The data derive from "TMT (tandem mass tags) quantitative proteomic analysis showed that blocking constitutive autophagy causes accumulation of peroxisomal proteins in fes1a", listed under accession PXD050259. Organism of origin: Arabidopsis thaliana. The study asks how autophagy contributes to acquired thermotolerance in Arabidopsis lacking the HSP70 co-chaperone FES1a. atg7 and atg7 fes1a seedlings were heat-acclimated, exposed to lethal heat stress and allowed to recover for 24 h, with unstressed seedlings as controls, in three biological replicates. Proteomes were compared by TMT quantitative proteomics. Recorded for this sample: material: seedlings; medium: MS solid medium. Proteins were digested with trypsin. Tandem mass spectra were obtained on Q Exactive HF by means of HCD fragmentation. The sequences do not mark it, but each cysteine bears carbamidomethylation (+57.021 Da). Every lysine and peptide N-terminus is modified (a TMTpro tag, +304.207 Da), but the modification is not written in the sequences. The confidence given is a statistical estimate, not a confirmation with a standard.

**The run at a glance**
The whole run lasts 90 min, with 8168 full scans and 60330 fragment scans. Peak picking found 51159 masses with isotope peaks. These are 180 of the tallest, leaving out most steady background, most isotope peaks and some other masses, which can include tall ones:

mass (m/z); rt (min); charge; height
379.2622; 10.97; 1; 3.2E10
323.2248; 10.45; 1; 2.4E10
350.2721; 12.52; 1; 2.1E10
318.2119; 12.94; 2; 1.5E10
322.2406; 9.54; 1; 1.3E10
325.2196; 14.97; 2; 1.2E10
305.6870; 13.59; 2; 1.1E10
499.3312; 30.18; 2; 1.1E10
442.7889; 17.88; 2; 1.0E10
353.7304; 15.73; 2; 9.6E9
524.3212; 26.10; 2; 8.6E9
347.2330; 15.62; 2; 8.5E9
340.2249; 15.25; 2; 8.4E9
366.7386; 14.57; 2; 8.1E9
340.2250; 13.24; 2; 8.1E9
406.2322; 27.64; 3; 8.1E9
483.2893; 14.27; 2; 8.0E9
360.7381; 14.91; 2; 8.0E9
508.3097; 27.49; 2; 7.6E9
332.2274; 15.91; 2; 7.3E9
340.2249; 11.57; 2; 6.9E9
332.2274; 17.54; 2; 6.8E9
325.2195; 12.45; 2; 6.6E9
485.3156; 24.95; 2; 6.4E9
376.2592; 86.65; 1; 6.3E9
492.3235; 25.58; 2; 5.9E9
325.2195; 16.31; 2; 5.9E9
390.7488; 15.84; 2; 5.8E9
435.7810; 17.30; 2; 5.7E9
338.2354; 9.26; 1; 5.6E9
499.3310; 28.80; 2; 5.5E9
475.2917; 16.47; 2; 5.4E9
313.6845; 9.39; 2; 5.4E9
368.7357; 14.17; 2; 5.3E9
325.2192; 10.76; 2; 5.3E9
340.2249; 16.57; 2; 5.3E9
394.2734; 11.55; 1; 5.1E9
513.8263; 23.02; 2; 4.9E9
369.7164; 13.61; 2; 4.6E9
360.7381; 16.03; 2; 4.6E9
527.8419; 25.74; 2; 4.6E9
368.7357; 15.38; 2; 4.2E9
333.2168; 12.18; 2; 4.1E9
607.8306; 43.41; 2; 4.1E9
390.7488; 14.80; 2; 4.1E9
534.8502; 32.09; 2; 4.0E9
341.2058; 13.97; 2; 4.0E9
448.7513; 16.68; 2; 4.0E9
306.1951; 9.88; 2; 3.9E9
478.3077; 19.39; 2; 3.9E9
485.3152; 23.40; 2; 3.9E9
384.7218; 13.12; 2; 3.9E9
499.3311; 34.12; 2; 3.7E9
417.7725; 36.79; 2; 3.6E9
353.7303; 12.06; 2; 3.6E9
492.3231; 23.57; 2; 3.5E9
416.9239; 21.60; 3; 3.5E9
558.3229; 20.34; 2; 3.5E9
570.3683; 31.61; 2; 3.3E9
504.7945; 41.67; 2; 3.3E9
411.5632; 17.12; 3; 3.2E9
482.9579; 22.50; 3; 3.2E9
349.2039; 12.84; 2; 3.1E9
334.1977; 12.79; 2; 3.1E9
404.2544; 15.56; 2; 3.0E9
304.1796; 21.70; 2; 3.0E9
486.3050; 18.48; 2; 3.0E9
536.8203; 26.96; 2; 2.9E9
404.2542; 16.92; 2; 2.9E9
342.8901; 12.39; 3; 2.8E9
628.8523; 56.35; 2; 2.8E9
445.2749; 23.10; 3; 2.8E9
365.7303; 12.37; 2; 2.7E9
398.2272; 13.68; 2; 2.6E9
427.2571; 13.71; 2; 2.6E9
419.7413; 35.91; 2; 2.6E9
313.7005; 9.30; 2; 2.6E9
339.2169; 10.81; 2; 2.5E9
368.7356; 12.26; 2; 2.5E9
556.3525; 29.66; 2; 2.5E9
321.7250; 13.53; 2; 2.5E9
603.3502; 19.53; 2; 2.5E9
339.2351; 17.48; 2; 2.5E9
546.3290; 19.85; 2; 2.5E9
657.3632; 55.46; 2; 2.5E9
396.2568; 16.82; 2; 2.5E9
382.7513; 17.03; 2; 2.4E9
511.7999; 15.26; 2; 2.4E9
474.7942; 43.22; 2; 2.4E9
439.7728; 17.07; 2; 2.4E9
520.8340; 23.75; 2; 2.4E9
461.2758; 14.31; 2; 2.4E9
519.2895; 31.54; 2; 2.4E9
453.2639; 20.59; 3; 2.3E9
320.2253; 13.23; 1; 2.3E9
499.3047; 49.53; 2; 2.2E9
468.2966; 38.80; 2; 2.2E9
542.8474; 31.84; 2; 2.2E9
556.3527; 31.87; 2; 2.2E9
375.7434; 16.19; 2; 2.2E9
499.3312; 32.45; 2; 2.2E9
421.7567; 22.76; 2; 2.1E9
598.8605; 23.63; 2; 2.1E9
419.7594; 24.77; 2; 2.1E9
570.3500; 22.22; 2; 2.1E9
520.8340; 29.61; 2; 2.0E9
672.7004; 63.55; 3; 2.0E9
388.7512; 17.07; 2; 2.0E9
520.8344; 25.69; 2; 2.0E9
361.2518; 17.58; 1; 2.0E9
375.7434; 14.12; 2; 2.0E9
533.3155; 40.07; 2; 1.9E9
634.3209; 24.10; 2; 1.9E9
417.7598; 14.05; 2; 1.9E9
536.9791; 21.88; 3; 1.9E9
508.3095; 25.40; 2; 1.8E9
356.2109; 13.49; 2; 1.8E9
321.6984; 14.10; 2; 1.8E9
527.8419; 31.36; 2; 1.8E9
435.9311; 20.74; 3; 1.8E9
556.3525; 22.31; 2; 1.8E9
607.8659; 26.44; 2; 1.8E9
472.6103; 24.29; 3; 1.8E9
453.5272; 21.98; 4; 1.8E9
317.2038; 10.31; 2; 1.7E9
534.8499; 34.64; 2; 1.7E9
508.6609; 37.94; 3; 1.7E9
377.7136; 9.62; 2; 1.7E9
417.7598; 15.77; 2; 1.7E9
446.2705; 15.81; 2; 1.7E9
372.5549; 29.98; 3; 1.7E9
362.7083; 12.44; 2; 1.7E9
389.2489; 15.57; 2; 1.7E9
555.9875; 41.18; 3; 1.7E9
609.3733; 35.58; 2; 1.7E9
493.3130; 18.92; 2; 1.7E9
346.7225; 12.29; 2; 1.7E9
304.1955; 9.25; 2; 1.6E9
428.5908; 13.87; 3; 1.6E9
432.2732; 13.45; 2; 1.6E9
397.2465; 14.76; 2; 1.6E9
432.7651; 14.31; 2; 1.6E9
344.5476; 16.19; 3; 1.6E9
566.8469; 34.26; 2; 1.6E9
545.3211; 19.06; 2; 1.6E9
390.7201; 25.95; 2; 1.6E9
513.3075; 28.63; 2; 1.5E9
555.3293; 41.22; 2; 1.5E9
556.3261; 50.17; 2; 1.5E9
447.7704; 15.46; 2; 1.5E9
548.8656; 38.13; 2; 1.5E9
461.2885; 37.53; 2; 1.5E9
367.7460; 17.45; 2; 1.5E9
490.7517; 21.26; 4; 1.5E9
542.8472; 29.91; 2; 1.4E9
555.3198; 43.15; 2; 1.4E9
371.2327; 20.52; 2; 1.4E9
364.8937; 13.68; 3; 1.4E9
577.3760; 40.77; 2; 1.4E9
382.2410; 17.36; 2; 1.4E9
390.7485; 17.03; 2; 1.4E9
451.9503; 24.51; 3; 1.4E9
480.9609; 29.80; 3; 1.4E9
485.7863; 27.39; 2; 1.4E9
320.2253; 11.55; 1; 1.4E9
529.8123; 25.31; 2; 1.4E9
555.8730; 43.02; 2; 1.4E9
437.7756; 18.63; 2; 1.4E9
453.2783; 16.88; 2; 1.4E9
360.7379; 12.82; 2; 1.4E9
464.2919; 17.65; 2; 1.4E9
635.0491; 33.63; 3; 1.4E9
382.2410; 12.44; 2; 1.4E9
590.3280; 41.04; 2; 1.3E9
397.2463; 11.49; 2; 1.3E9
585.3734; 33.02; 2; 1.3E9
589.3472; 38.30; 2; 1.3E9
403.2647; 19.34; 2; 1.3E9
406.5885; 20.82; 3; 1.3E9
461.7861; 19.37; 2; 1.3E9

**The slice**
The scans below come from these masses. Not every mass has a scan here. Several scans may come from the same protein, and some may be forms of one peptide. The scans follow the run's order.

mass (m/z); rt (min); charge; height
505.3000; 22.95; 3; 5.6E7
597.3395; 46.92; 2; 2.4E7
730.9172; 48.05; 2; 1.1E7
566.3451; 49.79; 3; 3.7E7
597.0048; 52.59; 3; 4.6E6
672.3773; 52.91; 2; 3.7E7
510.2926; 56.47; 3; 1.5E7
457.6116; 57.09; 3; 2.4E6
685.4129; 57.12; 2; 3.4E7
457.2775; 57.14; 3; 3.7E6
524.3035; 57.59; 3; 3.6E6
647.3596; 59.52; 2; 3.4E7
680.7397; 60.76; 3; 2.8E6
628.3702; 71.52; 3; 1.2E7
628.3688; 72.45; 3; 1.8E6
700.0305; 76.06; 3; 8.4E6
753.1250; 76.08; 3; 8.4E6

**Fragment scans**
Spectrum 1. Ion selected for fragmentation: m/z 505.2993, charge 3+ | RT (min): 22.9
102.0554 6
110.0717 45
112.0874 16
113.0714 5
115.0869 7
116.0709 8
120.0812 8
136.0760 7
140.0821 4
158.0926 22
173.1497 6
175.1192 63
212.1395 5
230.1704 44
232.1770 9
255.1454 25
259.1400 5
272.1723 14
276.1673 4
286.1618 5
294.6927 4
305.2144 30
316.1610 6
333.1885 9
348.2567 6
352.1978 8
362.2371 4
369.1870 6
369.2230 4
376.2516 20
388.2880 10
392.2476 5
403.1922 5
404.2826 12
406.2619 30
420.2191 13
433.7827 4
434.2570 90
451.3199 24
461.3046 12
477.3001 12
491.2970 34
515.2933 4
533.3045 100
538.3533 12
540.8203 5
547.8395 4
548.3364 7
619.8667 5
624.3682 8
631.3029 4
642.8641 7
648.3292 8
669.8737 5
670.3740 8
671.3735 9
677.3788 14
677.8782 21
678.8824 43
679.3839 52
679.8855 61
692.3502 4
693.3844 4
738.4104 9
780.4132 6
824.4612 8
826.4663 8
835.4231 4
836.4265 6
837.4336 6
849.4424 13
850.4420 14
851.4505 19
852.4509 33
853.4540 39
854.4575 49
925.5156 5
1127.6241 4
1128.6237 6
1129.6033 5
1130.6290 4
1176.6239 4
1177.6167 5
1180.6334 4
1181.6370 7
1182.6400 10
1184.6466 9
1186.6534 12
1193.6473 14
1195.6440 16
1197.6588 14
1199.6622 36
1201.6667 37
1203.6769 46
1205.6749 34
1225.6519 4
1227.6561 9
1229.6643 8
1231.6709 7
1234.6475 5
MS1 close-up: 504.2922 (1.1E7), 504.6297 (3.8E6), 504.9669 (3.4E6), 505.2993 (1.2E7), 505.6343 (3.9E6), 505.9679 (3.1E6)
Top candidate: EKDISGTR
Posterior probability: 99%
Not ruled out: -
From: Magnesium-chelatase subunit ChlD, chloroplastic (CHLD, Q9SJE1)
What each peak is:
- 175.1192: y1
- 276.1673: y2
- 333.1885: y3
- 420.2191: y4
- 533.3045: y5
- 648.3292: y6
- 540.8203: y7++
- 434.2570: b1
- 433.7827: b2++
- 491.2970: b3++
- 547.8395: b4++
- 619.8667: b6++
- 158.0926: y1-NH3
- 259.1400: y2-NH3
- 316.1610: y3-NH3
- 403.1922: y4-NH3
- 515.2933: y5-H2O
- 631.3029: y6-NH3
- 406.2619: a1
- 102.0554: imm E
- 112.0874: imm R-NH3
- 305.2144: tag ion

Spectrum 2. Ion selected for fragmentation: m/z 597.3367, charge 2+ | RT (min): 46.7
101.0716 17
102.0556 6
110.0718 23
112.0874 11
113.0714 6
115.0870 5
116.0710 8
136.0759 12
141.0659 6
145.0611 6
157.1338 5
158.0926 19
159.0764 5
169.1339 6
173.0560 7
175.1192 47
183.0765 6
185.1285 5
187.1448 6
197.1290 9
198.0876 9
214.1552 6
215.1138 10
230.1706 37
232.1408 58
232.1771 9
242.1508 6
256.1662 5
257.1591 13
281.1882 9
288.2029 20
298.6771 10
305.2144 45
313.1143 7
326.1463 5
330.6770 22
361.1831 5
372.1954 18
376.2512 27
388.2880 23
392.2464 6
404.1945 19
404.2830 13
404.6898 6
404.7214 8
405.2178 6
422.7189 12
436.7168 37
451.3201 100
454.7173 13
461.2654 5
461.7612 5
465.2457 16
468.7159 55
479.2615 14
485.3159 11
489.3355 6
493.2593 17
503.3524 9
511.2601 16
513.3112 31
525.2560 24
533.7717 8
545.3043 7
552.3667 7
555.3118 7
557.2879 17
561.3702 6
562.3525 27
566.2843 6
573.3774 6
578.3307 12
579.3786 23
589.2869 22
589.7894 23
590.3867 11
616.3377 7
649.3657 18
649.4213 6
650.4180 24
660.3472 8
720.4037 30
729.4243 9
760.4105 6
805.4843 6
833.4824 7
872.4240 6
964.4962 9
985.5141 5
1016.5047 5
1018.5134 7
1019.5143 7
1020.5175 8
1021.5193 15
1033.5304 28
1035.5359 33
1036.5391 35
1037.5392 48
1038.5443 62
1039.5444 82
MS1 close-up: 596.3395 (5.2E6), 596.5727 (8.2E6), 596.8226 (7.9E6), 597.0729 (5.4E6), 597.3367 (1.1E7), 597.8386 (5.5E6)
Top candidate: CLAAIEGR
Posterior probability: 90%
Not ruled out: -
From: Magnesium-chelatase subunit ChlD, chloroplastic (CHLD, Q9SJE1)
What each peak is:
- 175.1192: y1
- 232.1408: y2
- 361.1831: y3
- 545.3043: y5
- 616.3377: y6
- 729.4243: y7
- 465.2457: b1
- 578.3307: b2
- 649.3657: b3
- 720.4037: b4
- 833.4824: b5
- 158.0926: y1-NH3
- 215.1138: y2-NH3
- 102.0556: imm E
- 112.0874: imm R-NH3
- 305.2144: tag ion

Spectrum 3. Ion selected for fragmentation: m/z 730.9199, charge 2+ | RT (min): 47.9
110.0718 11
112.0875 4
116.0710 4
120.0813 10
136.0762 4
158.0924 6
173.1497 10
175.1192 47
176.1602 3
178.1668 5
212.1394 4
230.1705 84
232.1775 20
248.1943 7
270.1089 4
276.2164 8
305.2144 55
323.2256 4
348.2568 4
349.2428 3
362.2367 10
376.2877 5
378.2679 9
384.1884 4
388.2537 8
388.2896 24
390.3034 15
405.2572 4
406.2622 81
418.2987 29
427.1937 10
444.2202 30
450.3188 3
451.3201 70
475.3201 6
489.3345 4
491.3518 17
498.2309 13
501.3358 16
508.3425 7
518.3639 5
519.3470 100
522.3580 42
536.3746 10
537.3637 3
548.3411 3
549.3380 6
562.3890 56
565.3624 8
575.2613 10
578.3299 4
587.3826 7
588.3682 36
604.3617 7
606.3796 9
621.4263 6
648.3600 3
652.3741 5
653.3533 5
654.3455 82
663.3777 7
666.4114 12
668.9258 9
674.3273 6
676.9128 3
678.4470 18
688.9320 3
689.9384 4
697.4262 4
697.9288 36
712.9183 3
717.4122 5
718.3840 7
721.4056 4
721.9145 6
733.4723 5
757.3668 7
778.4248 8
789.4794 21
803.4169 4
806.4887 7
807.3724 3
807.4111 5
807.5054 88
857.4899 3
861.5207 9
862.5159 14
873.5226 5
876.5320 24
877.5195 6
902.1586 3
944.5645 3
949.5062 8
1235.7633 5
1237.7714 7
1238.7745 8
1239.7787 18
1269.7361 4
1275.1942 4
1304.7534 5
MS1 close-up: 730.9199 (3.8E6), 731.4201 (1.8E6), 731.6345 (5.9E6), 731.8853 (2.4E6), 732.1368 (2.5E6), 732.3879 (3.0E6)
Top candidate: unidentified

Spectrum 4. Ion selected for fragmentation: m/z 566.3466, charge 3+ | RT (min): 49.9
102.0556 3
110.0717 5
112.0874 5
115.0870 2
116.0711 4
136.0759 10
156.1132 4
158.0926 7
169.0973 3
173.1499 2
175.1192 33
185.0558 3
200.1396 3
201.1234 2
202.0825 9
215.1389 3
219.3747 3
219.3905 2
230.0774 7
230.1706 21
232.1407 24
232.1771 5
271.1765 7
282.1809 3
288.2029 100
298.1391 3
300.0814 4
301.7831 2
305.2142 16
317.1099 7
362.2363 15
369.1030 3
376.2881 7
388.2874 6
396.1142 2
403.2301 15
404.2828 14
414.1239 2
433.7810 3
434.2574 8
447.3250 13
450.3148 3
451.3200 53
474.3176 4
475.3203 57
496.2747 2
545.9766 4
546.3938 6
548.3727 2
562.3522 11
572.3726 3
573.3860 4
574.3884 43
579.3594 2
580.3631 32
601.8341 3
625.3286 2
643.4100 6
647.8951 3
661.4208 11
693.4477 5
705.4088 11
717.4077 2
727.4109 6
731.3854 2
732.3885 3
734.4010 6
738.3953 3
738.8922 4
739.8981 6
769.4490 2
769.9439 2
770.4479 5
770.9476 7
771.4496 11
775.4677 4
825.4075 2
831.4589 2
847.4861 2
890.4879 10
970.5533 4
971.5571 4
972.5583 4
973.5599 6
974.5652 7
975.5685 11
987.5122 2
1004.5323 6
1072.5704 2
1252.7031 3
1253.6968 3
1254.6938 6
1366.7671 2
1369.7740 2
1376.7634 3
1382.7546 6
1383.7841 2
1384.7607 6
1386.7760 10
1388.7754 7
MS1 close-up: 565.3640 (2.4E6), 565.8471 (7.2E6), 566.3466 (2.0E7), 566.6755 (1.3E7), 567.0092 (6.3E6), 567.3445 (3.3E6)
Top candidate: EKVTIDDLR
Posterior probability: 90%
Not ruled out: -
From: Magnesium-chelatase subunit ChlD, chloroplastic (CHLD, Q9SJE1)
What each peak is:
- 175.1192: y1
- 288.2029: y2
- 403.2301: y3
- 732.3885: y6
- 831.4589: y7
- 434.2574: b1
- 433.7810: b2++
- 647.8951: b6++
- 705.4088: b7++
- 158.0926: y1-NH3
- 271.1765: y2-NH3
- 474.3176: b3-H2O++
- 102.0556: imm E
- 112.0874: imm R-NH3
- 305.2142: tag ion
Probable second peptide in the scan: GLVSNDNLEK, 3+, precursor 566.33. Ions: y1 451.3200, b2 475.3203, b3 574.3884, y2 580.3631, b4 661.4208, y3 693.4477, b5 775.4677, b6 890.4879, b7 1004.5323

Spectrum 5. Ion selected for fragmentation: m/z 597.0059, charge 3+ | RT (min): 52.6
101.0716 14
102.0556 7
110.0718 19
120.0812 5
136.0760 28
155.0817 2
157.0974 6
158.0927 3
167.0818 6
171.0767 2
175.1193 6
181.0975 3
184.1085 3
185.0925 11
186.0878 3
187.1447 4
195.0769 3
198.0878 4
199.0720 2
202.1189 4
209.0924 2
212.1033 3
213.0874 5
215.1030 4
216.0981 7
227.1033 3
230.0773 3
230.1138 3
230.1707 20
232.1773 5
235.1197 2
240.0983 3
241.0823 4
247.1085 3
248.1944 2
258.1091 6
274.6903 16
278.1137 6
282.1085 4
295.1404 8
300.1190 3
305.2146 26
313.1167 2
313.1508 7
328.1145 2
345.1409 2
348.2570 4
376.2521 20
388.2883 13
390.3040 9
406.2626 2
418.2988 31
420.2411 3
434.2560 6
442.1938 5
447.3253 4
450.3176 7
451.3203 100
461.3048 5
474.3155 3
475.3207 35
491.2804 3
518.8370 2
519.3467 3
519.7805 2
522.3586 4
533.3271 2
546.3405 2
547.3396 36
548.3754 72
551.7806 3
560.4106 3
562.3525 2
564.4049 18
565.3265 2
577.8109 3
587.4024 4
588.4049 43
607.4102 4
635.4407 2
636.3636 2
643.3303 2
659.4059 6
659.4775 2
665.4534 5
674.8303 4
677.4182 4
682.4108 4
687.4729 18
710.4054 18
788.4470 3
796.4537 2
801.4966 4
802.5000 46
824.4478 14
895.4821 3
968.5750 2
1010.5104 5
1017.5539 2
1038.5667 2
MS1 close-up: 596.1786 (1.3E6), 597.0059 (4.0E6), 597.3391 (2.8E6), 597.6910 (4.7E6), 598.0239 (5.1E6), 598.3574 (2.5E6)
Top candidate: IEYNADNTIK
Posterior probability: 99%
Not ruled out: -
From: Magnesium-chelatase subunit ChlD, chloroplastic (CHLD, Q9SJE1)
What each peak is:
- 451.3203: y1
- 564.4049: y2
- 665.4534: y3
- 418.2988: b1
- 547.3396: b2
- 710.4054: b3
- 824.4478: b4
- 895.4821: b5
- 1010.5104: b6
- 390.3040: a1
- 519.3467: a2
- 682.4108: a3
- 796.4537: a4
- 102.0556: imm E
- 136.0760: imm Y
- 305.2146: tag ion

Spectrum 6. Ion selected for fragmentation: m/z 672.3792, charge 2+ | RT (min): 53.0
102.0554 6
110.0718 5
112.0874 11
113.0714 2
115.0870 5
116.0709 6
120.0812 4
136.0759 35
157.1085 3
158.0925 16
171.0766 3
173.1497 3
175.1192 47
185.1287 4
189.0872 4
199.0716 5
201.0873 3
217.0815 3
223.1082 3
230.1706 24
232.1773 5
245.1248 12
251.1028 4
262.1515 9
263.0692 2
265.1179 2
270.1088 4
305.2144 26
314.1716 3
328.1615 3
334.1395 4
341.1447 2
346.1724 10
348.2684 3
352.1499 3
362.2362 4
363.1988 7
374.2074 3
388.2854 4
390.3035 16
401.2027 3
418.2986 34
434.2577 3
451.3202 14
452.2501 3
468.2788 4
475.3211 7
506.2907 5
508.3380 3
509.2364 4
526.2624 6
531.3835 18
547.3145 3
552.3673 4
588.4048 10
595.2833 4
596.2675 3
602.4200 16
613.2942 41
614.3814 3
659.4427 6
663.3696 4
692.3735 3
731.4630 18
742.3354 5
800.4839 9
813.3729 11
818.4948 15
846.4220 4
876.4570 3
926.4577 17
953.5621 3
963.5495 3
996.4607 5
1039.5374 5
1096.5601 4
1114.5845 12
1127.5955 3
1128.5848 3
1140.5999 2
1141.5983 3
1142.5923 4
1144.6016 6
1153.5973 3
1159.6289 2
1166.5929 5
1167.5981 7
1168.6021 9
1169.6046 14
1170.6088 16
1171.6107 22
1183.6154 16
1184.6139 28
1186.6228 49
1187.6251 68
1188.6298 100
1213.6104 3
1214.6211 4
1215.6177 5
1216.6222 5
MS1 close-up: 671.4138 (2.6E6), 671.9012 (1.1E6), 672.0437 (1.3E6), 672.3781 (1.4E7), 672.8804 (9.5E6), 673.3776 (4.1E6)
Top candidate: LLAESYTSR
Posterior probability: 99%
Not ruled out: -
From: Magnesium-chelatase subunit ChlD, chloroplastic (CHLD, Q9SJE1)
What each peak is:
- 175.1192: y1
- 262.1515: y2
- 363.1988: y3
- 526.2624: y4
- 613.2942: y5
- 742.3354: y6
- 813.3729: y7
- 926.4577: y8
- 418.2986: b1
- 531.3835: b2
- 602.4200: b3
- 731.4630: b4
- 818.4948: b5
- 157.1085: y1-H2O
- 158.0925: y1-NH3
- 245.1248: y2-NH3
- 346.1724: y3-NH3
- 509.2364: y4-NH3
- 595.2833: y5-H2O
- 596.2675: y5-NH3
- 800.4839: b5-H2O
- 963.5495: b6-H2O
- 390.3035: a1
- 663.3696: p-H2O++
- 314.1716: int. LAE
- 334.1395: int. SYT-H2O
- 352.1499: int. SYT
- 401.2027: int. LAES
- 102.0554: imm E
- 112.0874: imm R-NH3
- 136.0759: imm Y
- 305.2144: tag ion

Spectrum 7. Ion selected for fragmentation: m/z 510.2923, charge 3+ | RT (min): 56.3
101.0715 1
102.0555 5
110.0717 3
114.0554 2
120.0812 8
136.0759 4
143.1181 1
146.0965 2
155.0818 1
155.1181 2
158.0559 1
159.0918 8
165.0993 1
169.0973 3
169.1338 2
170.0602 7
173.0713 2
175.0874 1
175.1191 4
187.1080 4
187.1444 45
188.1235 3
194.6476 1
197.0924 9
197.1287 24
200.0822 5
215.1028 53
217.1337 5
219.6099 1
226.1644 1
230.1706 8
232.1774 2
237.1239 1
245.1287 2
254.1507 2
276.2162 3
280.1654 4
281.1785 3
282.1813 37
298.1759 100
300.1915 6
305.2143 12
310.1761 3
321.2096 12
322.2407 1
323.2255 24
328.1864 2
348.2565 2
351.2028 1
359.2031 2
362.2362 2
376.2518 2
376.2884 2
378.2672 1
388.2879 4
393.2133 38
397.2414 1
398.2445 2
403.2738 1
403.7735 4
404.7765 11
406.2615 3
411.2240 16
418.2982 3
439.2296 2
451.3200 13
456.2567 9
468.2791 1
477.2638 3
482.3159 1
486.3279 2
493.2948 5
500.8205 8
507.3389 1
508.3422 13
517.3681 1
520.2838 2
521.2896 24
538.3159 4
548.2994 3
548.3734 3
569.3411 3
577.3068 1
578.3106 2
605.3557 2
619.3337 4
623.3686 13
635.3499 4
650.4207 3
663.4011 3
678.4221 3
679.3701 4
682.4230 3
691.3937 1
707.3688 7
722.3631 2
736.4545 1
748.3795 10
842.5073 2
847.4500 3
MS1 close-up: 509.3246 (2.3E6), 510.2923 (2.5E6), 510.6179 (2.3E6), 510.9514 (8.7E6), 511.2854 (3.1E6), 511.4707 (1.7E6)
Top candidate: GDAAEVLLPPSR
Posterior probability: 90%
Not ruled out: -
From: Magnesium-chelatase subunit ChlD, chloroplastic (CHLD, Q9SJE1)
What each peak is:
- 175.1191: y1
- 359.2031: y3
- 456.2567: y4
- 569.3411: y5
- 682.4230: y6
- 362.2362: b1
- 477.2638: b2
- 548.2994: b3
- 619.3337: b4
- 748.3795: b5
- 847.4500: b6
- 439.2296: y4-NH3
- 102.0555: imm E
- 305.2143: tag ion

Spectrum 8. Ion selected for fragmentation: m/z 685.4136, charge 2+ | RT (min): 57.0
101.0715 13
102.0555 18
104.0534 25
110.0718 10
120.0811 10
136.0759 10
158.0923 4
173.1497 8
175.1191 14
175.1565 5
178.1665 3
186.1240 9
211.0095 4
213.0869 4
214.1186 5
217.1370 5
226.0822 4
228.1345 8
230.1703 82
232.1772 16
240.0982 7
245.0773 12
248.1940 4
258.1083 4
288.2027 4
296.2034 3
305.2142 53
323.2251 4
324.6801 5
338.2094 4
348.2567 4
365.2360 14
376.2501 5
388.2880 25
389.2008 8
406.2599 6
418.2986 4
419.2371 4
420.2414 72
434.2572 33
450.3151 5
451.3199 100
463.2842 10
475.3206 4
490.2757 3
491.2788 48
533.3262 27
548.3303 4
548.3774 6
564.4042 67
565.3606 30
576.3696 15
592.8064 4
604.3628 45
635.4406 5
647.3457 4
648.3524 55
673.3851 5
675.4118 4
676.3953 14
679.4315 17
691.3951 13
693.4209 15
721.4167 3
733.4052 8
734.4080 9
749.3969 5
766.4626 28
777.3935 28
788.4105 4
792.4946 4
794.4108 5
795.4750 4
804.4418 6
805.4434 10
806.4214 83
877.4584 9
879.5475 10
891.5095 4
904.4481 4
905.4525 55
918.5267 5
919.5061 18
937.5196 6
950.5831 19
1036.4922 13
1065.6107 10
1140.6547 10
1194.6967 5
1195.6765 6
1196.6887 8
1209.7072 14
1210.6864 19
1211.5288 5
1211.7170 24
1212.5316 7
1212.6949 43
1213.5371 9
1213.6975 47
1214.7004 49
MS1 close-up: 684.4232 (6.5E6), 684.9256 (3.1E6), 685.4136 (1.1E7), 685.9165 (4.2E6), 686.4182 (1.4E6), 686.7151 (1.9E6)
Top candidate: DALSDLK
Posterior probability: 99%
Not ruled out: -
From: Magnesium-chelatase subunit ChlD, chloroplastic (CHLD, Q9SJE1)
What each peak is:
- 451.3199: y1
- 564.4042: y2
- 679.4315: y3
- 766.4626: y4
- 879.5475: y5
- 950.5831: y6
- 420.2414: b1
- 491.2788: b2
- 604.3628: b3
- 691.3951: b4
- 806.4214: b5
- 919.5061: b6
- 673.3851: b4-H2O
- 788.4105: b5-H2O
- 463.2842: a2
- 576.3696: a3
- 891.5095: a6
- 305.2142: tag ion
Probable second peptide in the scan: EVDEQMINVQNK, 3+, precursor 685.71. Ions: b2 533.3262, y2 565.3606, b3 648.3524, y3 693.4209, b4 777.3935, y4 792.4946, b5 905.4525, b6 1036.4922

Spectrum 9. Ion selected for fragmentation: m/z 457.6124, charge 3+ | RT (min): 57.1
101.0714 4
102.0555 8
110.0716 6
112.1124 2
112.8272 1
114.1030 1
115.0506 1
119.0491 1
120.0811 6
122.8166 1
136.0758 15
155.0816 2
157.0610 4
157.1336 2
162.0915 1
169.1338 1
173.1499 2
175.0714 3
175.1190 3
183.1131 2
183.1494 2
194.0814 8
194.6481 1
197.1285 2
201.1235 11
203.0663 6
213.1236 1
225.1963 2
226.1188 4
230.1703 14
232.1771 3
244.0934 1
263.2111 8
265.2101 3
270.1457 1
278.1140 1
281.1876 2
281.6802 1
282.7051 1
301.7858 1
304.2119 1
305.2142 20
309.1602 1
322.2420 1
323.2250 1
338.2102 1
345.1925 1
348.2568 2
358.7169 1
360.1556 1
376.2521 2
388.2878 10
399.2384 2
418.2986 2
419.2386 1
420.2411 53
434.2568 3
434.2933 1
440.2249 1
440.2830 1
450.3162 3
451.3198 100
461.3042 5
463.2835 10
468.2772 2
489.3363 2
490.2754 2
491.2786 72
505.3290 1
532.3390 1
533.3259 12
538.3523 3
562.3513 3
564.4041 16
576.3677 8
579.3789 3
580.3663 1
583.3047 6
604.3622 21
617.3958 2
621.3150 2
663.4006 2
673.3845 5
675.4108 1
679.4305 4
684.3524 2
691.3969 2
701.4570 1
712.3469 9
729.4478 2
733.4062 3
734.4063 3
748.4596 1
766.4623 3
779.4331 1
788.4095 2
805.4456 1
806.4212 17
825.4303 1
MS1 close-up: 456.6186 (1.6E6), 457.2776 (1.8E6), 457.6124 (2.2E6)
Top candidate: DALSDLK via the M+1 peak
Posterior probability: 99%
Not ruled out: -
From: Magnesium-chelatase subunit ChlD, chloroplastic (CHLD, Q9SJE1)
What each peak is:
- 451.3198: y1
- 564.4041: y2
- 282.7051: y2++
- 679.4305: y3
- 766.4623: y4
- 420.2411: b1
- 491.2786: b2
- 604.3622: b3
- 691.3969: b4
- 806.4212: b5
- 434.2933: y1-NH3
- 748.4596: y4-H2O
- 673.3845: b4-H2O
- 788.4095: b5-H2O
- 463.2835: a2
- 576.3677: a3
- 663.4006: a4
- 175.0714: int. SD-CO
- 183.1131: int. LS-H2O
- 201.1235: int. LS
- 203.0663: int. SD
- 305.2142: tag ion

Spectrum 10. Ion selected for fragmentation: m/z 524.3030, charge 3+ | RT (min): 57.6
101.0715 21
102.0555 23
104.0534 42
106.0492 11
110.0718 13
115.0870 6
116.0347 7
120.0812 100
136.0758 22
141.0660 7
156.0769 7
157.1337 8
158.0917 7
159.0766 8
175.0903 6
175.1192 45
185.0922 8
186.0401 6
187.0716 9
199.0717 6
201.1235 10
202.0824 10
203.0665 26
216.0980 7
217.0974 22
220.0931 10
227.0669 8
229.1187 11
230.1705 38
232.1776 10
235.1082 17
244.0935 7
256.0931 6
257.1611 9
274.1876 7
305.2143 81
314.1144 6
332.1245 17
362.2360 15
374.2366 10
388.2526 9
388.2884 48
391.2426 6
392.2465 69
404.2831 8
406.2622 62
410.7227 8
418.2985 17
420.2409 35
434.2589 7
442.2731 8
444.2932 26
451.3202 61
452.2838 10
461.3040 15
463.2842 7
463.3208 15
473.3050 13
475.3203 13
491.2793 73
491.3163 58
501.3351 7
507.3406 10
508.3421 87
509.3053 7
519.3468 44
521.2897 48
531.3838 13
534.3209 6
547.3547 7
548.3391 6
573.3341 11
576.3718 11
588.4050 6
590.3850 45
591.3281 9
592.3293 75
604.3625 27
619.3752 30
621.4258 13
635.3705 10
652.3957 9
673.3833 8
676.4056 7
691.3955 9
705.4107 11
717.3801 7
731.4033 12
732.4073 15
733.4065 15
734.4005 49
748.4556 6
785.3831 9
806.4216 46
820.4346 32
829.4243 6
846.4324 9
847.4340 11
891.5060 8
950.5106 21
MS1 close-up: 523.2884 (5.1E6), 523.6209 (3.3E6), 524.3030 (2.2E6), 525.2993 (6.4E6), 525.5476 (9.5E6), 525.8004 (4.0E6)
Compared with scan 8, this peptide measures about 201.07 Da heavier. Recurring here: scan 8's b1, b2, b3, b4 and b5. Moved by the same mass: scan 8's y1 to 652.3957 (y3 here).
Top candidate: DALSDLKNS
Posterior probability: 95%
Not ruled out: -
From: Magnesium-chelatase subunit ChlD, chloroplastic (CHLD, Q9SJE1)
What each peak is:
- 106.0492: y1
- 220.0931: y2
- 652.3957: y3
- 420.2409: b1
- 491.2793: b2
- 604.3625: b3
- 691.3955: b4
- 806.4216: b5
- 676.4056: b7++
- 202.0824: y2-H2O
- 203.0665: y2-NH3
- 635.3705: y3-NH3
- 748.4556: y4-NH3
- 374.2366: y4-H2O++
- 950.5106: y6-NH3
- 673.3833: b4-H2O
- 392.2465: a1
- 463.2842: a2
- 576.3718: a3
- 305.2143: tag ion

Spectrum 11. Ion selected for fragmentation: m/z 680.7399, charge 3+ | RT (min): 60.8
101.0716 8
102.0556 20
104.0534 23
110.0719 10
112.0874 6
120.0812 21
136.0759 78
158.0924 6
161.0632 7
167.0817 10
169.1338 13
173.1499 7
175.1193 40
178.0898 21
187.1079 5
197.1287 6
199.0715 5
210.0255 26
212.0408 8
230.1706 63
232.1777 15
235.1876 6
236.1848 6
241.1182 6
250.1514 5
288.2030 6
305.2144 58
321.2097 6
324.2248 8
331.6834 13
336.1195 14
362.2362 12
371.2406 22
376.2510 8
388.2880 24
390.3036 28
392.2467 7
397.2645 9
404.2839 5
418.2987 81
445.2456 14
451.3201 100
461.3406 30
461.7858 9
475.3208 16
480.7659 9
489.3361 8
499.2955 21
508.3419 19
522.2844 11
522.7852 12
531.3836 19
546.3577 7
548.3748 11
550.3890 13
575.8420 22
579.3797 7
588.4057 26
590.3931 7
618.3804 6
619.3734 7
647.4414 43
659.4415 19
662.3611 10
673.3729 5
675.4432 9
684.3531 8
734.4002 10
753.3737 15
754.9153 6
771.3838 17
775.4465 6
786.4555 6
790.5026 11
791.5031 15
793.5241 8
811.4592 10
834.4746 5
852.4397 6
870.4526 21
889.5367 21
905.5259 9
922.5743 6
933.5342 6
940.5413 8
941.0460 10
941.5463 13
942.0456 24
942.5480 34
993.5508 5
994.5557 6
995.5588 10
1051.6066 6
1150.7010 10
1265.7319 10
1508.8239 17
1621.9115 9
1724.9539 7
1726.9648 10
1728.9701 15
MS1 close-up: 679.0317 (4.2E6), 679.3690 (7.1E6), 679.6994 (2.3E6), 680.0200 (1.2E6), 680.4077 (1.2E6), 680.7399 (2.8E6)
Top candidate: LIGSVDVEESVKR via the M+1 peak
Posterior probability: 99%
Not ruled out: -
From: Magnesium-chelatase subunit ChlD, chloroplastic (CHLD, Q9SJE1)
What each peak is:
- 175.1193: y1
- 793.5241: y4
- 397.2645: y4++
- 922.5743: y5
- 461.7858: y5++
- 1051.6066: y6
- 575.8420: y7++
- 1508.8239: y11
- 754.9153: y11++
- 1621.9115: y12
- 811.4592: y12++
- 418.2987: b1
- 531.3836: b2
- 588.4057: b3
- 675.4432: b4
- 889.5367: b6
- 158.0924: y1-NH3
- 590.3931: y2-NH3
- 390.3036: a1
- 647.4414: a4
- 102.0556: imm E
- 112.0874: imm R-NH3
- 305.2144: tag ion

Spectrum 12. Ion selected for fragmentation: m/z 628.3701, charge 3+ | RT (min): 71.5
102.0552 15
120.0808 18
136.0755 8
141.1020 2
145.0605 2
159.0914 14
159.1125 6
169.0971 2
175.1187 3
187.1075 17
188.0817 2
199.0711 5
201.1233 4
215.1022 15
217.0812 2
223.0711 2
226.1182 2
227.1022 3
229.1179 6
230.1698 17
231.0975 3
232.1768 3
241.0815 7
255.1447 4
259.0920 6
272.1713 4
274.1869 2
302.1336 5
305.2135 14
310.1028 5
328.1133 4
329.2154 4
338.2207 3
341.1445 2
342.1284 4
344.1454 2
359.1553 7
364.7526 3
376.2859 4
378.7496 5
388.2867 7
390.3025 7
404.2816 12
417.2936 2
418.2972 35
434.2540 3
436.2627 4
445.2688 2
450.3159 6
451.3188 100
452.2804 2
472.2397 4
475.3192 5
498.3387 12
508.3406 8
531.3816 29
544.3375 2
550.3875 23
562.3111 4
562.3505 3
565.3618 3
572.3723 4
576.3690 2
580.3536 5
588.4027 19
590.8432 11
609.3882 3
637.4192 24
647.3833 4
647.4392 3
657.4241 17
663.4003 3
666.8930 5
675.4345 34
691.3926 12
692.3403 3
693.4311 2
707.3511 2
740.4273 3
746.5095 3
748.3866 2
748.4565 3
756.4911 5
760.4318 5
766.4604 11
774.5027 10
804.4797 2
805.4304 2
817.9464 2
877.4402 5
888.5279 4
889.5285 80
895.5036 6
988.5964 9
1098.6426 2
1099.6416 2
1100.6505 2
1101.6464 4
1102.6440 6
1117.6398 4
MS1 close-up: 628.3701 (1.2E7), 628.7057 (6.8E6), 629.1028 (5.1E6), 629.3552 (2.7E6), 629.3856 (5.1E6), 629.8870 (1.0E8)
Top candidate: LIGSVDVEESVK
Posterior probability: 99%
Not ruled out: -
From: Magnesium-chelatase subunit ChlD, chloroplastic (CHLD, Q9SJE1)
What each peak is:
- 451.3188: y1
- 550.3875: y2
- 637.4192: y3
- 766.4604: y4
- 895.5036: y5
- 418.2972: b1
- 531.3816: b2
- 588.4027: b3
- 675.4345: b4
- 774.5027: b5
- 889.5285: b6
- 988.5964: b7
- 1117.6398: b8
- 748.4565: y4-H2O
- 657.4241: b4-H2O
- 756.4911: b5-H2O
- 390.3025: a1
- 647.4392: a4
- 746.5095: a5
- 145.0605: int. GS
- 159.1125: int. SV-CO
- 169.0971: int. SV-H2O
- 187.1075: int. SV
- 199.0711: int. ES-H2O
- 201.1233: int. VE-CO
- 215.1022: int. VD
- 217.0812: int. ES
- 229.1179: int. VE
- 231.0975: int. EE-CO
- 241.0815: int. EE-H2O
- 259.0920: int. EE
- 302.1336: int. SVD
- 344.1454: int. DVE
- 359.1553: int. GSVD
- 102.0552: imm E
- 305.2135: tag ion

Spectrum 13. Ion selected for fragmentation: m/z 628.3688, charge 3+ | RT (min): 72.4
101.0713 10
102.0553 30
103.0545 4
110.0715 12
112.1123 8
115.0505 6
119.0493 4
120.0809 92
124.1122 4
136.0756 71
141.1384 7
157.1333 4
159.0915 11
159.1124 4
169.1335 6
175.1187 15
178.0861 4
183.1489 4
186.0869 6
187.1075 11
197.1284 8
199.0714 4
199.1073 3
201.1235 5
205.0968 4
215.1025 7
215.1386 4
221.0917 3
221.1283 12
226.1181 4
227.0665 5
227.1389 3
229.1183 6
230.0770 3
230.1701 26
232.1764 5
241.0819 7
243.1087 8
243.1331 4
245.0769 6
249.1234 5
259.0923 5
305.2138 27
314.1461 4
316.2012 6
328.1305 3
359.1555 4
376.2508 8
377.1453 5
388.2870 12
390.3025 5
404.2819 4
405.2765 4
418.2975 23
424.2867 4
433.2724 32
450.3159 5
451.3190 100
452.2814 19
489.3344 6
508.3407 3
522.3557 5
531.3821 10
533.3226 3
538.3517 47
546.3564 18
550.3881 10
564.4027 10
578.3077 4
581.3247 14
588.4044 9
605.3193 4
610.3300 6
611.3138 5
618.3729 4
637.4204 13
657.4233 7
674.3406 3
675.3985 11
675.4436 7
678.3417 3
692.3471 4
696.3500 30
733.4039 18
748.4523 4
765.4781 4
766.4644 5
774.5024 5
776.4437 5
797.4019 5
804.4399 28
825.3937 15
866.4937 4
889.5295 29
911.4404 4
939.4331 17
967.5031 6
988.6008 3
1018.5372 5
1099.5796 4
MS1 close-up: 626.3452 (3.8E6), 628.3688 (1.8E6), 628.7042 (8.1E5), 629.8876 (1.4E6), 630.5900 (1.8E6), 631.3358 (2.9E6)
Same precursor as scan 12. The peaks in common include scan 12's b3, b5, b6, b7, y1, y2, y3 and y4.
Top candidate: LIGSVDVEESVK
Posterior probability: 99%
Not ruled out: -
From: Magnesium-chelatase subunit ChlD, chloroplastic (CHLD, Q9SJE1)
What each peak is:
- 451.3190: y1
- 550.3881: y2
- 637.4204: y3
- 766.4644: y4
- 733.4039: y11++
- 418.2975: b1
- 531.3821: b2
- 588.4044: b3
- 774.5024: b5
- 889.5295: b6
- 988.6008: b7
- 748.4523: y4-H2O
- 657.4233: b4-H2O
- 390.3025: a1
- 359.1555: int. GSVD
- 102.0553: imm E
- 305.2138: tag ion
Probable second peptide in the scan: QIEEYGGQAITFGGDVSK, 4+, precursor 627.59. Ions: y2 538.3517, b2 546.3564, b3 675.3985, b4 804.4399, y6 866.4937, b5 967.5031

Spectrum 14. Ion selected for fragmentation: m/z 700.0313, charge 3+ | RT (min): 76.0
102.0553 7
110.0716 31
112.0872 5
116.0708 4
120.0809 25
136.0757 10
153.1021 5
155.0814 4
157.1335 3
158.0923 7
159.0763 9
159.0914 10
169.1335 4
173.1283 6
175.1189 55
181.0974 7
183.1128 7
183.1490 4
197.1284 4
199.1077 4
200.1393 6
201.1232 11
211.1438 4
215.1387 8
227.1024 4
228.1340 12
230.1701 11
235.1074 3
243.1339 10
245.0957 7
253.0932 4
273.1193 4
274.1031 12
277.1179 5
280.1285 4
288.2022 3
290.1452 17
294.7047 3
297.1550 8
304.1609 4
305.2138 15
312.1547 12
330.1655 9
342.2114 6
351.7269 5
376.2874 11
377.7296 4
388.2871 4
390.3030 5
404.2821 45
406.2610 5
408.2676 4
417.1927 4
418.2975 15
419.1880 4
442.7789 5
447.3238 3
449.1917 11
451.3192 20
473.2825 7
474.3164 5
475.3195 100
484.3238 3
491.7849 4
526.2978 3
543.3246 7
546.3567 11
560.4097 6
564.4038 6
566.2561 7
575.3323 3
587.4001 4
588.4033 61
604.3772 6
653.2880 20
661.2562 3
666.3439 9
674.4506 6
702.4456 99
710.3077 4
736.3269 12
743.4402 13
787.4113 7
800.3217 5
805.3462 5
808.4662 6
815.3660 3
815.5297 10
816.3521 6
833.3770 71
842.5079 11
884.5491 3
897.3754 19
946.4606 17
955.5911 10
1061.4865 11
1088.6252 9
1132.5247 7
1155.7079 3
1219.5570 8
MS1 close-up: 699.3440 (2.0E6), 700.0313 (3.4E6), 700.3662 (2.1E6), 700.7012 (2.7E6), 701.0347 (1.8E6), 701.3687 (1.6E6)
Top candidate: VAINLSADLPM(ox)SFEDR
Posterior probability: 99%
Not ruled out: -
From: Magnesium-chelatase subunit ChlD, chloroplastic (CHLD, Q9SJE1)
What each peak is:
- 175.1189: y1
- 290.1452: y2
- 419.1880: y3
- 566.2561: y4
- 653.2880: y5
- 800.3217: y6
- 897.3754: y7
- 449.1917: y7++
- 404.2821: b1
- 475.3195: b2
- 588.4033: b3
- 702.4456: b4
- 815.5297: b5
- 1088.6252: b8
- 158.0923: y1-NH3
- 273.1193: y2-NH3
- 736.3269: y6-CH4SO
- 833.3770: y7-CH4SO
- 417.1927: y7-CH4SO++
- 946.4606: y8-CH4SO
- 1061.4865: y9-CH4SO
- 1132.5247: y10-CH4SO
- 1219.5570: y11-CH4SO
- 884.5491: b6-H2O
- 955.5911: b7-H2O
- 376.2874: a1
- 447.3238: a2
- 560.4097: a3
- 674.4506: a4
- 159.0763: int. SA
- 173.1283: int. LS-CO
- 183.1128: int. LS-H2O
- 183.1490: int. LP-CO
- 200.1393: int. IN-CO
- 201.1232: int. LS
- 211.1438: int. LP
- 228.1340: int. IN
- 235.1074: int. SF
- 245.0957: int. PM(ox)
- 274.1031: int. SAD
- 277.1179: int. FE
- 102.0553: imm E
- 112.0872: imm R-NH3
- 120.0809: imm F
- 305.2138: tag ion

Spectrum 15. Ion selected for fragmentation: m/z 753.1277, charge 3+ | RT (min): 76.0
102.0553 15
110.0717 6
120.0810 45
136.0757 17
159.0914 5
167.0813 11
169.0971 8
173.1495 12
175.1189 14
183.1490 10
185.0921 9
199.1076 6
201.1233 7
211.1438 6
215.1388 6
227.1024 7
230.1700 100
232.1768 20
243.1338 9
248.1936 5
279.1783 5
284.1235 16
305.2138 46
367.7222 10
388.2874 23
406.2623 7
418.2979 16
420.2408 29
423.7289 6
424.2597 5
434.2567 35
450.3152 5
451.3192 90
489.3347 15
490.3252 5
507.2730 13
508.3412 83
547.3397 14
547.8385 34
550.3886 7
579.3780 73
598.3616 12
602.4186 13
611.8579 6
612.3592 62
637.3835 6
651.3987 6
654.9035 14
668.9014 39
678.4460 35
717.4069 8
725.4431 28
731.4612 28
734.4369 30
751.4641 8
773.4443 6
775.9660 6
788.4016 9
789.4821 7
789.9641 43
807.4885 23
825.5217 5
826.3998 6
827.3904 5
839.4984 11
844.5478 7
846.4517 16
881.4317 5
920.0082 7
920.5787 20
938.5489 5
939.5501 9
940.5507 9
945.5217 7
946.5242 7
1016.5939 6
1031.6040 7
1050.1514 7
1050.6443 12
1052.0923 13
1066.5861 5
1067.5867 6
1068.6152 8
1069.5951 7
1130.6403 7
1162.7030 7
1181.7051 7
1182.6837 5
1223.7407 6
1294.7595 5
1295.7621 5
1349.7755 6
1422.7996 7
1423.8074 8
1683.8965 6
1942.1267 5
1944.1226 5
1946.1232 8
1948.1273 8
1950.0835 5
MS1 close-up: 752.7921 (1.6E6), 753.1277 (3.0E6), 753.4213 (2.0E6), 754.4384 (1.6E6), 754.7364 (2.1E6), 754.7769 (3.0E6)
Top candidate: ELKDEILEVAGK via the M+1 peak
Posterior probability: 99%
Not ruled out: -
From: Magnesium-chelatase subunit ChlD, chloroplastic (CHLD, Q9SJE1)
What each peak is:
- 451.3192: y1
- 508.3412: y2
- 579.3780: y3
- 678.4460: y4
- 807.4885: y5
- 920.5787: y6
- 1162.7030: y8
- 434.2567: b1
- 547.3397: b2
- 490.3252: b3++
- 547.8385: b4++
- 612.3592: b5++
- 668.9014: b6++
- 725.4431: b7++
- 789.9641: b8++
- 839.4984: b9++
- 789.4821: y5-H2O
- 406.2623: a1
- 215.1388: int. EI-CO
- 243.1338: int. EI
- 102.0553: imm E
- 305.2138: tag ion

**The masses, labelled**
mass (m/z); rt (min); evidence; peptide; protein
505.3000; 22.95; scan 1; EKDISGTR; CHLD
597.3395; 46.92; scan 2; CLAAIEGR; CHLD
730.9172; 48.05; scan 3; not assigned; -
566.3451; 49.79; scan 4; EKVTIDDLR; CHLD
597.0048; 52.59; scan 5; IEYNADNTIK; CHLD
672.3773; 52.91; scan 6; LLAESYTSR; CHLD
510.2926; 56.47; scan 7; GDAAEVLLPPSR; CHLD
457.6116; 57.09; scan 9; DALSDLK via the M+1 peak; CHLD
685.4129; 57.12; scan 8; DALSDLK; CHLD
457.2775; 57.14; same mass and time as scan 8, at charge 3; DALSDLK; CHLD
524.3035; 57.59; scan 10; DALSDLKNS; CHLD
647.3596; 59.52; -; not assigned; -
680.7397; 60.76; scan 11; LIGSVDVEESVKR via the M+1 peak; CHLD
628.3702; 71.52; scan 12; LIGSVDVEESVK; CHLD
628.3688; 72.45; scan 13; LIGSVDVEESVK; CHLD
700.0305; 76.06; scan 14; VAINLSADLPM(ox)SFEDR; CHLD
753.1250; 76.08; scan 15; ELKDEILEVAGK via the M+1 peak; CHLD

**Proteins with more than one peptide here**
- Scans 1, 2, 4, 5, 6, 7, 8, 9, 10, 11, 12, 13, 14 and 15: 12 peptides of Magnesium-chelatase subunit ChlD, chloroplastic (CHLD, Q9SJE1). These scans cover residues 160-169, 189-201, 280-295, 371-387, 530-537, 584-592, 602-613, 690-701 and 752-760 of its 760 residues.